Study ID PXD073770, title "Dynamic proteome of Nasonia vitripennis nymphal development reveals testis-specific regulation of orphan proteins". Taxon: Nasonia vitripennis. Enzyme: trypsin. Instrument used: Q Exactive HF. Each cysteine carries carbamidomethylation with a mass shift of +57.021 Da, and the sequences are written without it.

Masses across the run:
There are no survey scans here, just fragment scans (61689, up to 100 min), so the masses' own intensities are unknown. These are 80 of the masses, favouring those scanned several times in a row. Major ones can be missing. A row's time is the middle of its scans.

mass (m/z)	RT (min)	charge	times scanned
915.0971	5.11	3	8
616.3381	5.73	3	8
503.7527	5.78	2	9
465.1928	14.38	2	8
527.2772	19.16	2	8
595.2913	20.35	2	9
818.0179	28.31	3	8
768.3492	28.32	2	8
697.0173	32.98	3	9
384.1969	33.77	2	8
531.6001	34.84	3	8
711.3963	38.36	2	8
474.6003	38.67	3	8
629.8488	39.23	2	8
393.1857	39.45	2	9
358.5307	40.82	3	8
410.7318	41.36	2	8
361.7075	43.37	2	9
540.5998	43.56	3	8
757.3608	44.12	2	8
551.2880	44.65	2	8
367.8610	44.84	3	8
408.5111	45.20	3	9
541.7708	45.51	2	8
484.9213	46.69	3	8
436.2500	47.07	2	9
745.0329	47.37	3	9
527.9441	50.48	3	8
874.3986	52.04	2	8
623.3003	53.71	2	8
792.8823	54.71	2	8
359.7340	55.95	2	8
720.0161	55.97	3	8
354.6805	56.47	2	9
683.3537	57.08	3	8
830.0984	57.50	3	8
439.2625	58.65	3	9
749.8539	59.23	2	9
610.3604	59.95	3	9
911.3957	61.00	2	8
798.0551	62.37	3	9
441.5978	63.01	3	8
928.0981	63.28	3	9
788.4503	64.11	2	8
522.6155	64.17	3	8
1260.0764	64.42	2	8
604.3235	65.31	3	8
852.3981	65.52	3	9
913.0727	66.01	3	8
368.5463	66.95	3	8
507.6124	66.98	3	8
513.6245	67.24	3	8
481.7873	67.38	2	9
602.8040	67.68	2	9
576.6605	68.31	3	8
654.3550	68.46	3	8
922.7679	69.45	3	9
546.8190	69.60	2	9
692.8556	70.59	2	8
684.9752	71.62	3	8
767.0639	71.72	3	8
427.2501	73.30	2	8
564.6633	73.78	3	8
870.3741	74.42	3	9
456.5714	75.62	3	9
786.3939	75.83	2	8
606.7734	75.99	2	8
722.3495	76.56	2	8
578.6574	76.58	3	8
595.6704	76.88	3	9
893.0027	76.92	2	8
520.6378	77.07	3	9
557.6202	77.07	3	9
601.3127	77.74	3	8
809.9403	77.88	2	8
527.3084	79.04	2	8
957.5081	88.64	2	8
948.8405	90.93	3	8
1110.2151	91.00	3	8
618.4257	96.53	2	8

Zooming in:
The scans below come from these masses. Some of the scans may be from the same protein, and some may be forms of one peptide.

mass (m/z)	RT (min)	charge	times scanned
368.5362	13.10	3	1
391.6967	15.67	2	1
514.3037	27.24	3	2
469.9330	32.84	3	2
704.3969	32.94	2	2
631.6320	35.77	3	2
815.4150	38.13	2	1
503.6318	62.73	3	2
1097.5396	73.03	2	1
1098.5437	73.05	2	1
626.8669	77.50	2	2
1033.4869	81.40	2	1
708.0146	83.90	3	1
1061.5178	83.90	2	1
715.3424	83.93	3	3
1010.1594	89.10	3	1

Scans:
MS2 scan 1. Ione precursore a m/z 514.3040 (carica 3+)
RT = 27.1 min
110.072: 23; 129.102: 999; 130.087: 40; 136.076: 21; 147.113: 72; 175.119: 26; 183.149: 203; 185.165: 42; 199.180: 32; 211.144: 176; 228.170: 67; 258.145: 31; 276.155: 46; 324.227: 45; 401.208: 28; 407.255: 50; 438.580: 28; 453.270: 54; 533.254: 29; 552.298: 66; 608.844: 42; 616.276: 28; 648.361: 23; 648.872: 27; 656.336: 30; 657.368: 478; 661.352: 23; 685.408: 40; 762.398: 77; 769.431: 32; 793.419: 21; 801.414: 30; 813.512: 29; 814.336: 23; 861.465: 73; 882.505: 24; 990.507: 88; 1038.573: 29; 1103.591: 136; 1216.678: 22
Suggested sequence: VKPLLEVTKQEEK
Certainty: 99%
Other candidates: none
Protein: Myosin heavy chain, non-muscle (A0A7M7PWB7)
Labelled peaks:
110.072: 23 [n/a]; 129.102: 999 [y1-H2O]; 130.087: 40 [y1-NH3]; 136.076: 21 [n/a]; 147.113: 72 [y1]; 175.119: 26 [n/a]; 183.149: 203 [n/a]; 185.165: 42 [n/a]; 199.180: 32 [n/a]; 211.144: 176 [b2-NH3]; 228.170: 67 [b2]; 258.145: 31 [y2-H2O]; 276.155: 46 [y2]; 324.227: 45 [internal PLL]; 401.208: 28 [n/a]; 407.255: 50 [n/a]; 438.580: 28 [y11+++]; 453.270: 54 [internal PLLE]; 533.254: 29 [y4]; 552.298: 66 [y9++]; 608.844: 42 [y10++]; 616.276: 28 [n/a]; 648.361: 23 [y11-H2O++]; 648.872: 27 [n/a]; 656.336: 30 [n/a]; 657.368: 478 [y11++]; 661.352: 23 [y5]; 685.408: 40 [n/a]; 762.398: 77 [y6]; 769.431: 32 [n/a]; 793.419: 21 [n/a]; 801.414: 30 [n/a]; 813.512: 29 [n/a]; 814.336: 23 [n/a]; 861.465: 73 [y7]; 882.505: 24 [n/a]; 990.507: 88 [y8]; 1038.573: 29 [n/a]; 1103.591: 136 [y9]; 1216.678: 22 [y10]

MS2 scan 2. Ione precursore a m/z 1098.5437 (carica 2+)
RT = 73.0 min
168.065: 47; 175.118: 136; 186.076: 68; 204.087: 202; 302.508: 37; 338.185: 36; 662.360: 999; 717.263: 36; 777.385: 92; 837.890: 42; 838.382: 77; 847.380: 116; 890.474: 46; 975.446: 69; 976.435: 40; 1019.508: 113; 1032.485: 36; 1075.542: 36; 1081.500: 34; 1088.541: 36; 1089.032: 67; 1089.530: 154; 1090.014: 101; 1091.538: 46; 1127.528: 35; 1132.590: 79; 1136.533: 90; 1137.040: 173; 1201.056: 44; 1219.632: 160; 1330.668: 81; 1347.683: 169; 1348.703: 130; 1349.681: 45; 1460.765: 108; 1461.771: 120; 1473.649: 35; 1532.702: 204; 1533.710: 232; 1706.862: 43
Suggested sequence: KACENMIQSLELDPNLYR with an M+2 precursor
Certainty: 99%
Other candidates: none
Protein: Myosin heavy chain, non-muscle (A0A7M7PWB7)
Labelled peaks:
168.065: 47 [n/a]; 175.118: 136 [y1]; 186.076: 68 [n/a]; 204.087: 202 [n/a]; 302.508: 37 [n/a]; 338.185: 36 [y2]; 662.360: 999 [y5]; 717.263: 36 [b6-NH3]; 777.385: 92 [y6]; 837.890: 42 [n/a]; 838.382: 77 [n/a]; 847.380: 116 [b7]; 890.474: 46 [y7]; 975.446: 69 [b8]; 976.435: 40 [n/a]; 1019.508: 113 [y8]; 1032.485: 36 [n/a]; 1075.542: 36 [n/a]; 1081.500: 34 [n/a]; 1088.541: 36 [precursor-H2O++]; 1089.032: 67 [precursor-NH3++]; 1089.530: 154 [precursor-NH3++ iso1]; 1090.014: 101 [n/a]; 1091.538: 46 [n/a]; 1127.528: 35 [n/a]; 1132.590: 79 [y9]; 1136.533: 90 [n/a]; 1137.040: 173 [n/a]; 1201.056: 44 [n/a]; 1219.632: 160 [y10]; 1330.668: 81 [y11-NH3]; 1347.683: 169 [y11]; 1348.703: 130 [n/a]; 1349.681: 45 [n/a]; 1460.765: 108 [y12]; 1461.771: 120 [y12 iso1]; 1473.649: 35 [n/a]; 1532.702: 204 [b13]; 1533.710: 232 [b13 iso1]; 1706.862: 43 [n/a]

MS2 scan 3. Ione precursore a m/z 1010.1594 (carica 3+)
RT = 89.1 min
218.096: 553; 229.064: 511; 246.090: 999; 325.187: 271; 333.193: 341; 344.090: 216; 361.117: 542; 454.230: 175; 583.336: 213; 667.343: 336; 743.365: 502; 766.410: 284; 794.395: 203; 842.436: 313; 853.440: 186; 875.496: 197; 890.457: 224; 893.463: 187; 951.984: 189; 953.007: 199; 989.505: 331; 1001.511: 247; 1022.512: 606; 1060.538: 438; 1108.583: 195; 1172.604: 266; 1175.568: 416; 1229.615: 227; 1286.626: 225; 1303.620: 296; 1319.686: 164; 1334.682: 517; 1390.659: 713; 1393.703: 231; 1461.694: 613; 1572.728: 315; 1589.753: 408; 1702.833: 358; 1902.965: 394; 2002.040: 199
Suggested sequence: NMDPLNENVVSLLQASQDAFVCHIWK
Certainty: 99%
Other candidates: none
Protein: Myosin heavy chain, non-muscle (A0A7M7PWB7)
Labelled peaks:
218.096: 553 [a2]; 229.064: 511 [b2-NH3]; 246.090: 999 [b2]; 325.187: 271 [internal PLN]; 333.193: 341 [y2]; 344.090: 216 [b3-NH3]; 361.117: 542 [b3]; 454.230: 175 [internal PLNE]; 583.336: 213 [y4]; 667.343: 336 [internal PLNENV]; 743.365: 502 [y5]; 766.410: 284 [n/a]; 794.395: 203 [n/a]; 842.436: 313 [y6]; 853.440: 186 [n/a]; 875.496: 197 [n/a]; 890.457: 224 [n/a]; 893.463: 187 [n/a]; 951.984: 189 [y16++]; 953.007: 199 [n/a]; 989.505: 331 [y7]; 1001.511: 247 [y17++]; 1022.512: 606 [n/a]; 1060.538: 438 [y8]; 1108.583: 195 [n/a]; 1172.604: 266 [y20++]; 1175.568: 416 [y9]; 1229.615: 227 [y21++]; 1286.626: 225 [n/a]; 1303.620: 296 [y10]; 1319.686: 164 [n/a]; 1334.682: 517 [y23++]; 1390.659: 713 [y11]; 1393.703: 231 [n/a]; 1461.694: 613 [y12]; 1572.728: 315 [y13-NH3]; 1589.753: 408 [y13]; 1702.833: 358 [y14]; 1902.965: 394 [y16]; 2002.040: 199 [y17]

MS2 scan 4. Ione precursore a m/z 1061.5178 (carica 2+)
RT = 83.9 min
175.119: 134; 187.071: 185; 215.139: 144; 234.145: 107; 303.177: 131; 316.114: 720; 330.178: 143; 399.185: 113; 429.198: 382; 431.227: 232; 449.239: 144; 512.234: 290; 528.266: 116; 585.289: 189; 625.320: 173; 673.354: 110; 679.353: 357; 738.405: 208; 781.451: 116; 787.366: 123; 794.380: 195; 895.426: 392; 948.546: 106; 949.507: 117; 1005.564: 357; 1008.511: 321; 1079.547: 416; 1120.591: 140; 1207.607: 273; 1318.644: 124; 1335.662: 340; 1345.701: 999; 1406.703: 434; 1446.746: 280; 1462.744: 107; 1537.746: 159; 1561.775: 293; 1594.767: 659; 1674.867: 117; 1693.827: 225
Suggested sequence: DAEIVGMAQQALTDTQFGAR
Certainty: 99%
Other candidates: none
Protein: Myosin heavy chain, non-muscle (A0A7M7PWB7)
Labelled peaks:
175.119: 134 [y1]; 187.071: 185 [b2]; 215.139: 144 [internal LT]; 234.145: 107 [n/a]; 303.177: 131 [y3]; 316.114: 720 [b3]; 330.178: 143 [n/a]; 399.185: 113 [n/a]; 429.198: 382 [b4]; 431.227: 232 [n/a]; 449.239: 144 [n/a]; 512.234: 290 [n/a]; 528.266: 116 [b5]; 585.289: 189 [b6]; 625.320: 173 [n/a]; 673.354: 110 [n/a]; 679.353: 357 [y6]; 738.405: 208 [n/a]; 781.451: 116 [n/a]; 787.366: 123 [b8]; 794.380: 195 [y7]; 895.426: 392 [y8]; 948.546: 106 [n/a]; 949.507: 117 [n/a]; 1005.564: 357 [n/a]; 1008.511: 321 [y9]; 1079.547: 416 [y10]; 1120.591: 140 [n/a]; 1207.607: 273 [y11]; 1318.644: 124 [y12-NH3]; 1335.662: 340 [y12]; 1345.701: 999 [n/a]; 1406.703: 434 [y13]; 1446.746: 280 [n/a]; 1462.744: 107 [n/a]; 1537.746: 159 [y14]; 1561.775: 293 [n/a]; 1594.767: 659 [y15]; 1674.867: 117 [n/a]; 1693.827: 225 [y16]
Likely interfering peptide: FSLTLDTPQDGPILIDYSK, charge 2, m/z 1062.05; its peaks: 234.145 is y2; 449.239 is b4; 512.234 is y4; 625.320 is y5; 738.405 is y6; 948.546 is y8; 1005.564 is y9; 1120.591 is y10; 1345.701 is y12; 1446.746 is y13; 1561.775 is y14; 1674.867 is y15

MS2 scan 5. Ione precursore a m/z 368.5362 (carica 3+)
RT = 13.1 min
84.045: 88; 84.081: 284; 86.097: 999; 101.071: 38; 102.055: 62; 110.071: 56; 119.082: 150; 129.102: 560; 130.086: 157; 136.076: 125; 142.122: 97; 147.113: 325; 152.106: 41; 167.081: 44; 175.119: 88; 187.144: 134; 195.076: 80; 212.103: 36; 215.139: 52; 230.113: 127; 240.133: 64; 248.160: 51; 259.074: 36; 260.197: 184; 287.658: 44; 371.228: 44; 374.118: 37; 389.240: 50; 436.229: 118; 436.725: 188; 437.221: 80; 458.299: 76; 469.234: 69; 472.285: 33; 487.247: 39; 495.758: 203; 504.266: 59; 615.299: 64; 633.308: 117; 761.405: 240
Suggested sequence: LTQKEDELK
Certainty: 99%
Other candidates: none
Protein: Myosin heavy chain, non-muscle (A0A7M7PWB7)
Labelled peaks:
84.045: 88 [immonium E-H2O]; 84.081: 284 [immonium K-NH3]; 86.097: 999 [immonium L/I]; 101.071: 38 [immonium Q]; 102.055: 62 [immonium E]; 110.071: 56 [n/a]; 119.082: 150 [n/a]; 129.102: 560 [y1-H2O]; 130.086: 157 [y1-NH3]; 136.076: 125 [n/a]; 142.122: 97 [n/a]; 147.113: 325 [y1]; 152.106: 41 [n/a]; 167.081: 44 [n/a]; 175.119: 88 [n/a]; 187.144: 134 [a2]; 195.076: 80 [n/a]; 212.103: 36 [internal TQ-H2O]; 215.139: 52 [b2]; 230.113: 127 [internal TQ]; 240.133: 64 [n/a]; 248.160: 51 [n/a]; 259.074: 36 [n/a]; 260.197: 184 [y2]; 287.658: 44 [n/a]; 371.228: 44 [y3-H2O]; 374.118: 37 [internal EDE]; 389.240: 50 [y3]; 436.229: 118 [y7-H2O++]; 436.725: 188 [y7-NH3++]; 437.221: 80 [n/a]; 458.299: 76 [n/a]; 469.234: 69 [n/a]; 472.285: 33 [n/a]; 487.247: 39 [internal TQKE]; 495.758: 203 [y8++]; 504.266: 59 [y4]; 615.299: 64 [y5-H2O]; 633.308: 117 [y5]; 761.405: 240 [y6]

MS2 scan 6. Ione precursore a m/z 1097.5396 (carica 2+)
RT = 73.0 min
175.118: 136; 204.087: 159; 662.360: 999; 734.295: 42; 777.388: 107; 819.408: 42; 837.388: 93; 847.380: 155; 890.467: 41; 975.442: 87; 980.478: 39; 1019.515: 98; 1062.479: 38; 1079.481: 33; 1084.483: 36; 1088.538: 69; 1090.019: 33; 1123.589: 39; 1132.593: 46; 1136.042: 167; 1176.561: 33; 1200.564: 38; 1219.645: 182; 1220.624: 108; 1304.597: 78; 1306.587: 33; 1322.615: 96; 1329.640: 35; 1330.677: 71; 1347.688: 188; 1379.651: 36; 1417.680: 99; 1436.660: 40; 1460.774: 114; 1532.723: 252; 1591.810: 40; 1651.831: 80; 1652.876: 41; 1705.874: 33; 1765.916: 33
Suggested sequence: KACENMIQSLELDPNLYR
Certainty: 99%
Other candidates: none
Protein: Myosin heavy chain, non-muscle (A0A7M7PWB7)
Labelled peaks:
175.118: 136 [y1]; 204.087: 159 [n/a]; 662.360: 999 [y5]; 734.295: 42 [b6]; 777.388: 107 [y6]; 819.408: 42 [n/a]; 837.388: 93 [n/a]; 847.380: 155 [b7]; 890.467: 41 [y7]; 975.442: 87 [b8]; 980.478: 39 [n/a]; 1019.515: 98 [y8]; 1062.479: 38 [b9]; 1079.481: 33 [n/a]; 1084.483: 36 [n/a]; 1088.538: 69 [precursor-H2O++]; 1090.019: 33 [n/a]; 1123.589: 39 [n/a]; 1132.593: 46 [y9]; 1136.042: 167 [n/a]; 1176.561: 33 [n/a]; 1200.564: 38 [n/a]; 1219.645: 182 [n/a]; 1220.624: 108 [n/a]; 1304.597: 78 [b11]; 1306.587: 33 [n/a]; 1322.615: 96 [n/a]; 1329.640: 35 [n/a]; 1330.677: 71 [n/a]; 1347.688: 188 [y11]; 1379.651: 36 [n/a]; 1417.680: 99 [b12]; 1436.660: 40 [n/a]; 1460.774: 114 [y12]; 1532.723: 252 [n/a]; 1591.810: 40 [y13]; 1651.831: 80 [n/a]; 1652.876: 41 [n/a]; 1705.874: 33 [y14]; 1765.916: 33 [n/a]

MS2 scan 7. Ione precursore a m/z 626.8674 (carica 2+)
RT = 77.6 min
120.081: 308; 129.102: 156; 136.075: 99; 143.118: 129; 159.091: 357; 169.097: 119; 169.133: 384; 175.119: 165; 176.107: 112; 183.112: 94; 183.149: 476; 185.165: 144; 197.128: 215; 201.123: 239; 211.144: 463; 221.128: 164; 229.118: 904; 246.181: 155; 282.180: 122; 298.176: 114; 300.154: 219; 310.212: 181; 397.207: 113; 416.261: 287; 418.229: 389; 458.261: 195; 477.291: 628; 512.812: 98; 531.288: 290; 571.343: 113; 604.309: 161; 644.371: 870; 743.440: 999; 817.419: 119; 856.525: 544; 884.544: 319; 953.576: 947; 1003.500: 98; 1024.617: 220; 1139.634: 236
Suggested sequence: IDAPLVLDQLR
Certainty: 99%
Other candidates: none
Protein: Myosin heavy chain, non-muscle (A0A7M7PWB7)
Labelled peaks:
120.081: 308 [n/a]; 129.102: 156 [n/a]; 136.075: 99 [n/a]; 143.118: 129 [n/a]; 159.091: 357 [n/a]; 169.097: 119 [internal AP]; 169.133: 384 [n/a]; 175.119: 165 [y1]; 176.107: 112 [n/a]; 183.112: 94 [n/a]; 183.149: 476 [internal PL-CO]; 185.165: 144 [n/a]; 197.128: 215 [n/a]; 201.123: 239 [a2]; 211.144: 463 [internal PL]; 221.128: 164 [n/a]; 229.118: 904 [b2]; 246.181: 155 [n/a]; 282.180: 122 [internal APL]; 298.176: 114 [n/a]; 300.154: 219 [b3]; 310.212: 181 [internal PLV]; 397.207: 113 [b4]; 416.261: 287 [y3]; 418.229: 389 [n/a]; 458.261: 195 [n/a]; 477.291: 628 [y8++]; 512.812: 98 [y9++]; 531.288: 290 [y4]; 571.343: 113 [n/a]; 604.309: 161 [n/a]; 644.371: 870 [y5]; 743.440: 999 [y6]; 817.419: 119 [n/a]; 856.525: 544 [y7]; 884.544: 319 [n/a]; 953.576: 947 [y8]; 1003.500: 98 [n/a]; 1024.617: 220 [y9]; 1139.634: 236 [y10]
Likely interfering peptide: FTWNVWPSSK, charge 2, m/z 626.31; its peaks: 418.229 is y4; 604.309 is y5; 817.419 is y7; 1003.500 is y8

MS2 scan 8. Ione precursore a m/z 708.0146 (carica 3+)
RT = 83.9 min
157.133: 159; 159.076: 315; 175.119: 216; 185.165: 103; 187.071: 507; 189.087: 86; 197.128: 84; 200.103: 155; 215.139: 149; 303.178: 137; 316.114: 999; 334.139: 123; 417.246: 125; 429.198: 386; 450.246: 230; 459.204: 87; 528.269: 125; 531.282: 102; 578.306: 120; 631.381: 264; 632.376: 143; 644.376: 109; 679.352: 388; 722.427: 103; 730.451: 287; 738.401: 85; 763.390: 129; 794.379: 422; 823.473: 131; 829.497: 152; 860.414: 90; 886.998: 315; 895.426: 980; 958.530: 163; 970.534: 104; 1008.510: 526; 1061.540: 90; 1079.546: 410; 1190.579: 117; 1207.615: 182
Same neutral mass as scan 4, at another charge and at about the same time. Recurring here: that scan's y1, y3, y6, y7, y8, y9, y10 and y11.
Suggested sequence: DAEIVGMAQQALTDTQFGAR
Certainty: 99%
Other candidates: none
Protein: Myosin heavy chain, non-muscle (A0A7M7PWB7)
Labelled peaks:
157.133: 159 [n/a]; 159.076: 315 [a2]; 175.119: 216 [y1]; 185.165: 103 [n/a]; 187.071: 507 [b2]; 189.087: 86 [n/a]; 197.128: 84 [internal LT-H2O]; 200.103: 155 [internal AQ]; 215.139: 149 [internal LT]; 303.178: 137 [y3]; 316.114: 999 [b3]; 334.139: 123 [n/a]; 417.246: 125 [n/a]; 429.198: 386 [b4]; 450.246: 230 [y4]; 459.204: 87 [internal MAQQ]; 528.269: 125 [b5]; 531.282: 102 [n/a]; 578.306: 120 [y5]; 631.381: 264 [n/a]; 632.376: 143 [n/a]; 644.376: 109 [n/a]; 679.352: 388 [y6]; 722.427: 103 [n/a]; 730.451: 287 [n/a]; 738.401: 85 [n/a]; 763.390: 129 [n/a]; 794.379: 422 [y7]; 823.473: 131 [n/a]; 829.497: 152 [n/a]; 860.414: 90 [n/a]; 886.998: 315 [n/a]; 895.426: 980 [y8]; 958.530: 163 [n/a]; 970.534: 104 [n/a]; 1008.510: 526 [y9]; 1061.540: 90 [y10-H2O]; 1079.546: 410 [y10]; 1190.579: 117 [y11-NH3]; 1207.615: 182 [y11]

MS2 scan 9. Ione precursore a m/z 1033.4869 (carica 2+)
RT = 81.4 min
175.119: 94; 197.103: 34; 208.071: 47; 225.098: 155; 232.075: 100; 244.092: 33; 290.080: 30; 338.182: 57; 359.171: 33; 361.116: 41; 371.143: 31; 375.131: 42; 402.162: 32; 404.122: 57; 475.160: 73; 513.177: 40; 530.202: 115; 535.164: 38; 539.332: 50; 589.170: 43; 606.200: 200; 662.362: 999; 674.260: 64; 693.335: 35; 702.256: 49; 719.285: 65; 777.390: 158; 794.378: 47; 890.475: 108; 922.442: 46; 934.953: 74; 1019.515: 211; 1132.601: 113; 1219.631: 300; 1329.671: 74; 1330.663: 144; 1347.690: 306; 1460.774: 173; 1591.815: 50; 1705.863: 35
Compared with scan 6, this peptide measures about 128.11 Da lighter. The peaks in common include that scan's y6, y7, y8, y9, y11, y12, y13 and y14. Moved by the same mass: scan 6's b6 to 606.200 (b5 here), b7 to 719.285 (b6 here).
Suggested sequence: ACENMIQSLELDPNLYR
Certainty: 99%
Other candidates: none
Protein: Myosin heavy chain, non-muscle (A0A7M7PWB7)
Labelled peaks:
175.119: 94 [y1]; 197.103: 34 [n/a]; 208.071: 47 [n/a]; 225.098: 155 [n/a]; 232.075: 100 [b2]; 244.092: 33 [internal EN]; 290.080: 30 [internal CE]; 338.182: 57 [y2]; 359.171: 33 [n/a]; 361.116: 41 [b3]; 371.143: 31 [n/a]; 375.131: 42 [internal ENM]; 402.162: 32 [n/a]; 404.122: 57 [internal CEN]; 475.160: 73 [b4]; 513.177: 40 [n/a]; 530.202: 115 [n/a]; 535.164: 38 [internal CENM]; 539.332: 50 [n/a]; 589.170: 43 [b5-NH3]; 606.200: 200 [b5]; 662.362: 999 [y5]; 674.260: 64 [n/a]; 693.335: 35 [n/a]; 702.256: 49 [b6-NH3]; 719.285: 65 [b6]; 777.390: 158 [y6]; 794.378: 47 [n/a]; 890.475: 108 [y7]; 922.442: 46 [n/a]; 934.953: 74 [n/a]; 1019.515: 211 [y8]; 1132.601: 113 [y9]; 1219.631: 300 [y10]; 1329.671: 74 [y11-H2O]; 1330.663: 144 [y11-NH3]; 1347.690: 306 [y11]; 1460.774: 173 [y12]; 1591.815: 50 [y13]; 1705.863: 35 [y14]

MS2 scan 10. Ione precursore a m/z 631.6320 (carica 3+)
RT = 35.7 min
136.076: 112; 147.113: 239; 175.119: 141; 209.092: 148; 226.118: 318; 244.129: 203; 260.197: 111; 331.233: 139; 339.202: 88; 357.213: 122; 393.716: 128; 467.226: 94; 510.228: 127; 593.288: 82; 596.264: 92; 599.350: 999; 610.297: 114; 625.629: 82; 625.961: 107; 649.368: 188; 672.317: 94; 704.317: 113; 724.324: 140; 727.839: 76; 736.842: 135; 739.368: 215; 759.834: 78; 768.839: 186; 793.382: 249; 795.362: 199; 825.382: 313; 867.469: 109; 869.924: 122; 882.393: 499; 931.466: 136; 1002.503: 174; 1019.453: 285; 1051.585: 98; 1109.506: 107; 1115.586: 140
Suggested sequence: DKLEM(ox)QLHSAQEYER
Certainty: 99%
Other candidates: none
Protein: Myosin heavy chain, non-muscle (A0A7M7PWB7)
Labelled peaks:
136.076: 112 [immonium Y]; 147.113: 239 [n/a]; 175.119: 141 [y1]; 209.092: 148 [n/a]; 226.118: 318 [b2-H2O]; 244.129: 203 [b2]; 260.197: 111 [n/a]; 331.233: 139 [n/a]; 339.202: 88 [b3-H2O]; 357.213: 122 [b3]; 393.716: 128 [n/a]; 467.226: 94 [y3]; 510.228: 127 [y8++]; 593.288: 82 [y14+++]; 596.264: 92 [y4]; 599.350: 999 [n/a]; 610.297: 114 [precursor-CH4SO+++]; 625.629: 82 [precursor-H2O+++]; 625.961: 107 [precursor-NH3+++]; 649.368: 188 [n/a]; 672.317: 94 [y11-CH4SO++]; 704.317: 113 [y11++]; 724.324: 140 [y5]; 727.839: 76 [n/a]; 736.842: 135 [y12-CH4SO++]; 739.368: 215 [n/a]; 759.834: 78 [y12-H2O++]; 768.839: 186 [y12++]; 793.382: 249 [y13-CH4SO++]; 795.362: 199 [y6]; 825.382: 313 [y13++]; 867.469: 109 [n/a]; 869.924: 122 [n/a]; 882.393: 499 [y7]; 931.466: 136 [n/a]; 1002.503: 174 [n/a]; 1019.453: 285 [y8]; 1051.585: 98 [n/a]; 1109.506: 107 [n/a]; 1115.586: 140 [n/a]

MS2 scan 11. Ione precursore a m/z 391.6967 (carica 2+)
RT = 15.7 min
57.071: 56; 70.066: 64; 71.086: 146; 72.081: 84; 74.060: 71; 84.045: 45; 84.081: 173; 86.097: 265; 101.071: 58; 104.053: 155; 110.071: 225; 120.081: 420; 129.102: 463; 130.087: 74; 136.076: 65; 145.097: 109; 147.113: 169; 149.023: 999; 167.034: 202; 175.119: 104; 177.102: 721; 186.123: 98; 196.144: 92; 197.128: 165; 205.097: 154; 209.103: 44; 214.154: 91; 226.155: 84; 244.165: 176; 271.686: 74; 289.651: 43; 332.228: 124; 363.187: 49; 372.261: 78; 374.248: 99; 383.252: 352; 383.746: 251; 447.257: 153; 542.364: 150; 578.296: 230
Suggested sequence: GFMDGKK
Certainty: 98%
Other candidates: none
Protein: Myosin heavy chain, non-muscle (A0A7M7PWB7)
Labelled peaks:
57.071: 56 [n/a]; 70.066: 64 [n/a]; 71.086: 146 [n/a]; 72.081: 84 [n/a]; 74.060: 71 [n/a]; 84.045: 45 [n/a]; 84.081: 173 [immonium K-NH3]; 86.097: 265 [n/a]; 101.071: 58 [n/a]; 104.053: 155 [immonium M]; 110.071: 225 [n/a]; 120.081: 420 [immonium F]; 129.102: 463 [y1-H2O]; 130.087: 74 [y1-NH3]; 136.076: 65 [n/a]; 145.097: 109 [n/a]; 147.113: 169 [y1]; 149.023: 999 [n/a]; 167.034: 202 [n/a]; 175.119: 104 [n/a]; 177.102: 721 [a2]; 186.123: 98 [n/a]; 196.144: 92 [n/a]; 197.128: 165 [n/a]; 205.097: 154 [b2]; 209.103: 44 [n/a]; 214.154: 91 [n/a]; 226.155: 84 [n/a]; 244.165: 176 [n/a]; 271.686: 74 [n/a]; 289.651: 43 [y5++]; 332.228: 124 [y3]; 363.187: 49 [y6++]; 372.261: 78 [n/a]; 374.248: 99 [n/a]; 383.252: 352 [n/a]; 383.746: 251 [n/a]; 447.257: 153 [y4]; 542.364: 150 [n/a]; 578.296: 230 [y5]

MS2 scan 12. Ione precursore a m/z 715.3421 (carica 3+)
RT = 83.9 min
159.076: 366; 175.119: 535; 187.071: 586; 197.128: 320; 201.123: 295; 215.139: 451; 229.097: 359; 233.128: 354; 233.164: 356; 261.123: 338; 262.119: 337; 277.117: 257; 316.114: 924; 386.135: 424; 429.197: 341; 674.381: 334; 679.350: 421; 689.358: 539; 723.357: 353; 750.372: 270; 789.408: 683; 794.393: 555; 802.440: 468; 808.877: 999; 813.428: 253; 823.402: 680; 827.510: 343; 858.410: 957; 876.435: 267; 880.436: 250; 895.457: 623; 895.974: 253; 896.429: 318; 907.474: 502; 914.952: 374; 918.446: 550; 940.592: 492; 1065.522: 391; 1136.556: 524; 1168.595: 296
Suggested sequence: DAEIVGMAQQALTDTQFGAR and a sodium ion in place of a proton (+21.982 Da), position not fixed by the fragments
Certainty: 40%
Other candidates: none
Protein: Myosin heavy chain, non-muscle (A0A7M7PWB7), if the peptide is right
Labelled peaks:
159.076: 366 [a2]; 175.119: 535 [y1]; 187.071: 586 [b2]; 197.128: 320 [n/a]; 201.123: 295 [n/a]; 215.139: 451 [n/a]; 229.097: 359 [n/a]; 233.128: 354 [n/a]; 233.164: 356 [n/a]; 261.123: 338 [n/a]; 262.119: 337 [n/a]; 277.117: 257 [n/a]; 316.114: 924 [b3]; 386.135: 424 [n/a]; 429.197: 341 [b4]; 674.381: 334 [n/a]; 679.350: 421 [y6]; 689.358: 539 [n/a]; 723.357: 353 [n/a]; 750.372: 270 [n/a]; 789.408: 683 [n/a]; 794.393: 555 [n/a]; 802.440: 468 [n/a]; 808.877: 999 [y15++]; 813.428: 253 [n/a]; 823.402: 680 [n/a]; 827.510: 343 [n/a]; 858.410: 957 [y16++]; 876.435: 267 [n/a]; 880.436: 250 [n/a]; 895.457: 623 [n/a]; 895.974: 253 [n/a]; 896.429: 318 [n/a]; 907.474: 502 [n/a]; 914.952: 374 [y17++]; 918.446: 550 [n/a]; 940.592: 492 [n/a]; 1065.522: 391 [n/a]; 1136.556: 524 [n/a]; 1168.595: 296 [n/a]

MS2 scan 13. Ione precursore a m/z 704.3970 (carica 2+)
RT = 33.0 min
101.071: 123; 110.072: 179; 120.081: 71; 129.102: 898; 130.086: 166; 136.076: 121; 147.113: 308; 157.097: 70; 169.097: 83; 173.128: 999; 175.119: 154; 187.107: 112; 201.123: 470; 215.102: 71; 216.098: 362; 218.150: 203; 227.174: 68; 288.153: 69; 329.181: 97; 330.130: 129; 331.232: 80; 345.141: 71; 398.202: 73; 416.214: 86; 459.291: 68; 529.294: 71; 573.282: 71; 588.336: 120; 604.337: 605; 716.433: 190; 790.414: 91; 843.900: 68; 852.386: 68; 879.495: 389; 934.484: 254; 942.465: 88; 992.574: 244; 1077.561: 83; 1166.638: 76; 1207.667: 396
Suggested sequence: TVSQLYKEQLAK
Certainty: 99%
Other candidates: none
Protein: Myosin heavy chain, non-muscle (A0A7M7PWB7)
Labelled peaks:
101.071: 123 [immonium Q]; 110.072: 179 [n/a]; 120.081: 71 [n/a]; 129.102: 898 [y1-H2O]; 130.086: 166 [y1-NH3]; 136.076: 121 [immonium Y]; 147.113: 308 [y1]; 157.097: 70 [n/a]; 169.097: 83 [internal VS-H2O]; 173.128: 999 [a2]; 175.119: 154 [n/a]; 187.107: 112 [internal VS]; 201.123: 470 [b2]; 215.102: 71 [n/a]; 216.098: 362 [internal SQ]; 218.150: 203 [y2]; 227.174: 68 [n/a]; 288.153: 69 [b3]; 329.181: 97 [internal SQL]; 330.130: 129 [n/a]; 331.232: 80 [y3]; 345.141: 71 [n/a]; 398.202: 73 [b4-H2O]; 416.214: 86 [b4]; 459.291: 68 [y4]; 529.294: 71 [b5]; 573.282: 71 [n/a]; 588.336: 120 [y5]; 604.337: 605 [y10++]; 716.433: 190 [y6]; 790.414: 91 [n/a]; 843.900: 68 [n/a]; 852.386: 68 [n/a]; 879.495: 389 [y7]; 934.484: 254 [n/a]; 942.465: 88 [n/a]; 992.574: 244 [y8]; 1077.561: 83 [b9]; 1166.638: 76 [n/a]; 1207.667: 396 [y10]

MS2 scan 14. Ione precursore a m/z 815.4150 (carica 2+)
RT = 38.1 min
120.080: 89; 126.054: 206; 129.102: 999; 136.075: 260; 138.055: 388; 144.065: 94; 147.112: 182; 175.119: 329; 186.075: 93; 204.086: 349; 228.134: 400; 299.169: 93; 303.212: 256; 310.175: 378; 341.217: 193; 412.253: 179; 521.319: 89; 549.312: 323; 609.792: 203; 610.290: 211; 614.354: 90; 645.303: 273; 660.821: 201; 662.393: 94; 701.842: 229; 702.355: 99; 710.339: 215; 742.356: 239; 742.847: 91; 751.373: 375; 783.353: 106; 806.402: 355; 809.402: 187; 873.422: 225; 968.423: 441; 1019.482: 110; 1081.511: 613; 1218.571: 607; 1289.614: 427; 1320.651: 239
Suggested sequence: AGVLAHLEEERDYK
Certainty: 99%
Other candidates: none
Protein: Myosin heavy chain, non-muscle (A0A7M7PWB7)
Labelled peaks:
120.080: 89 [n/a]; 126.054: 206 [n/a]; 129.102: 999 [y1-H2O]; 136.075: 260 [immonium Y]; 138.055: 388 [n/a]; 144.065: 94 [n/a]; 147.112: 182 [y1]; 175.119: 329 [n/a]; 186.075: 93 [n/a]; 204.086: 349 [n/a]; 228.134: 400 [b3]; 299.169: 93 [n/a]; 303.212: 256 [n/a]; 310.175: 378 [y2]; 341.217: 193 [b4]; 412.253: 179 [b5]; 521.319: 89 [a6]; 549.312: 323 [b6]; 609.792: 203 [y9++]; 610.290: 211 [y9++ iso1]; 614.354: 90 [n/a]; 645.303: 273 [y10++]; 660.821: 201 [b12++]; 662.393: 94 [b7]; 701.842: 229 [y11++]; 702.355: 99 [n/a]; 710.339: 215 [y5]; 742.356: 239 [b13++]; 742.847: 91 [n/a]; 751.373: 375 [y12++]; 783.353: 106 [n/a]; 806.402: 355 [precursor-H2O++]; 809.402: 187 [n/a]; 873.422: 225 [n/a]; 968.423: 441 [y7]; 1019.482: 110 [n/a]; 1081.511: 613 [y8]; 1218.571: 607 [y9]; 1289.614: 427 [y10]; 1320.651: 239 [b12]

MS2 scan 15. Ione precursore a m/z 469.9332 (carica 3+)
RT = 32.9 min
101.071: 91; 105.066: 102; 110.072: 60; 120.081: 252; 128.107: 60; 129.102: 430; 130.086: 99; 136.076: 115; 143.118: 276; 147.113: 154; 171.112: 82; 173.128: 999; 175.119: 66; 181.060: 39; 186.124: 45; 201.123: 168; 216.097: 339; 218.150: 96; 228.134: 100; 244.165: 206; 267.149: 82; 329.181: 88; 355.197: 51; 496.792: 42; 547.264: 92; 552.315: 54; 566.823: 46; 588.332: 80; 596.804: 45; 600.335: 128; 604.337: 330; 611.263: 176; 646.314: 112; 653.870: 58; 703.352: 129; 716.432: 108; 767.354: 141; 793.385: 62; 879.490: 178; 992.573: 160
Same neutral mass as scan 13, in a different charge state and at about the same time. The peaks in common include that scan's b2, y1, y2, y5, y6, y7, y8 and y10++.
Suggested sequence: TVSQLYKEQLAK
Certainty: 99%
Other candidates: none
Protein: Myosin heavy chain, non-muscle (A0A7M7PWB7)
Labelled peaks:
101.071: 91 [immonium Q]; 105.066: 102 [n/a]; 110.072: 60 [n/a]; 120.081: 252 [n/a]; 128.107: 60 [n/a]; 129.102: 430 [y1-H2O]; 130.086: 99 [y1-NH3]; 136.076: 115 [immonium Y]; 143.118: 276 [n/a]; 147.113: 154 [y1]; 171.112: 82 [n/a]; 173.128: 999 [a2]; 175.119: 66 [n/a]; 181.060: 39 [n/a]; 186.124: 45 [n/a]; 201.123: 168 [b2]; 216.097: 339 [internal SQ]; 218.150: 96 [y2]; 228.134: 100 [n/a]; 244.165: 206 [n/a]; 267.149: 82 [n/a]; 329.181: 88 [internal SQL]; 355.197: 51 [n/a]; 496.792: 42 [y8++]; 547.264: 92 [n/a]; 552.315: 54 [n/a]; 566.823: 46 [n/a]; 588.332: 80 [y5]; 596.804: 45 [n/a]; 600.335: 128 [n/a]; 604.337: 330 [y10++]; 611.263: 176 [n/a]; 646.314: 112 [n/a]; 653.870: 58 [y11++]; 703.352: 129 [n/a]; 716.432: 108 [y6]; 767.354: 141 [n/a]; 793.385: 62 [n/a]; 879.490: 178 [y7]; 992.573: 160 [y8]

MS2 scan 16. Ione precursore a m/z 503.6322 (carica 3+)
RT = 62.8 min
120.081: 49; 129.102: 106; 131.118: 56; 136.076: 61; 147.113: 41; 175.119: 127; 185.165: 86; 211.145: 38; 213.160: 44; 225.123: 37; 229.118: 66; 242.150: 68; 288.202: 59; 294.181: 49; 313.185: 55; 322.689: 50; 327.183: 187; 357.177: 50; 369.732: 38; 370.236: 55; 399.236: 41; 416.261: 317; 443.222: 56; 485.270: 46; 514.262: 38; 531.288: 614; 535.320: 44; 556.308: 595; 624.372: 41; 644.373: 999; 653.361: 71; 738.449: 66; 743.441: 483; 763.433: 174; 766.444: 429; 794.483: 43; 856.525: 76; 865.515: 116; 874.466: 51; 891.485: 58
Compared with scan 7, the neutral mass is about 256.15 Da heavier. Recurring here: scan 7's y1, y3, y4, y5, y6 and y7. Shifted by that mass: scan 7's b2 to 485.270 (b5 here), b3 to 556.308 (b6 here), b4 to 653.361 (b7 here).
Suggested sequence: AGKIDAPLVLDQLR
Certainty: 99%
Other candidates: none
Protein: Myosin heavy chain, non-muscle (A0A7M7PWB7)
Labelled peaks:
120.081: 49 [b3-H2O++]; 129.102: 106 [n/a]; 131.118: 56 [n/a]; 136.076: 61 [n/a]; 147.113: 41 [n/a]; 175.119: 127 [y1]; 185.165: 86 [internal LV-CO]; 211.145: 38 [internal PL]; 213.160: 44 [internal LV]; 225.123: 37 [n/a]; 229.118: 66 [internal ID]; 242.150: 68 [internal QL]; 288.202: 59 [y2]; 294.181: 49 [n/a]; 313.185: 55 [n/a]; 322.689: 50 [y5++]; 327.183: 187 [b7++]; 357.177: 50 [internal LDQ]; 369.732: 38 [n/a]; 370.236: 55 [n/a]; 399.236: 41 [y3-NH3]; 416.261: 317 [y3]; 443.222: 56 [n/a]; 485.270: 46 [b5]; 514.262: 38 [y4-NH3]; 531.288: 614 [y4]; 535.320: 44 [n/a]; 556.308: 595 [b6]; 624.372: 41 [n/a]; 644.373: 999 [y5]; 653.361: 71 [b7]; 738.449: 66 [a8]; 743.441: 483 [y6]; 763.433: 174 [n/a]; 766.444: 429 [b8]; 794.483: 43 [n/a]; 856.525: 76 [y7]; 865.515: 116 [b9]; 874.466: 51 [n/a]; 891.485: 58 [n/a]

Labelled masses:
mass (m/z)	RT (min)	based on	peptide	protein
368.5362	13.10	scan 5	LTQKEDELK	Myosin heavy chain, non-muscle (A0A7M7PWB7)
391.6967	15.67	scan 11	GFMDGKK	Myosin heavy chain, non-muscle (A0A7M7PWB7)
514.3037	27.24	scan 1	VKPLLEVTKQEEK	Myosin heavy chain, non-muscle (A0A7M7PWB7)
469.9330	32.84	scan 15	TVSQLYKEQLAK	Myosin heavy chain, non-muscle (A0A7M7PWB7)
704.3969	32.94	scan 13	TVSQLYKEQLAK	Myosin heavy chain, non-muscle (A0A7M7PWB7)
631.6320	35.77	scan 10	DKLEM(ox)QLHSAQEYER	Myosin heavy chain, non-muscle (A0A7M7PWB7)
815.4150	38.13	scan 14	AGVLAHLEEERDYK	Myosin heavy chain, non-muscle (A0A7M7PWB7)
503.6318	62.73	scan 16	AGKIDAPLVLDQLR	Myosin heavy chain, non-muscle (A0A7M7PWB7)
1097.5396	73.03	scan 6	KACENMIQSLELDPNLYR	Myosin heavy chain, non-muscle (A0A7M7PWB7)
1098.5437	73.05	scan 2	KACENMIQSLELDPNLYR with an M+2 precursor	Myosin heavy chain, non-muscle (A0A7M7PWB7)
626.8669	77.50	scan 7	IDAPLVLDQLR	Myosin heavy chain, non-muscle (A0A7M7PWB7)
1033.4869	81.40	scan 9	ACENMIQSLELDPNLYR	Myosin heavy chain, non-muscle (A0A7M7PWB7)
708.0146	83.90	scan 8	DAEIVGMAQQALTDTQFGAR	Myosin heavy chain, non-muscle (A0A7M7PWB7)
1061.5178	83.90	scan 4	DAEIVGMAQQALTDTQFGAR	Myosin heavy chain, non-muscle (A0A7M7PWB7)
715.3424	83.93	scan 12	DAEIVGMAQQALTDTQFGAR with a sodium ion in place of a proton (+21.982 Da); the site is not settled (only a guess)	Myosin heavy chain, non-muscle (A0A7M7PWB7), if the peptide is right
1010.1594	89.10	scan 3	NMDPLNENVVSLLQASQDAFVCHIWK	Myosin heavy chain, non-muscle (A0A7M7PWB7)

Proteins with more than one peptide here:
- Scans 1, 2, 3, 4, 5, 6, 7, 8, 9, 10, 11, 13, 14, 15 and 16: 12 peptides of Myosin heavy chain, non-muscle (A0A7M7PWB7). These scans cover residues 610-655, 663-674, 698-711, 750-773, 783-796, 852-873 and 877-891 of its 2009 residues. Scan 12 may belong here too.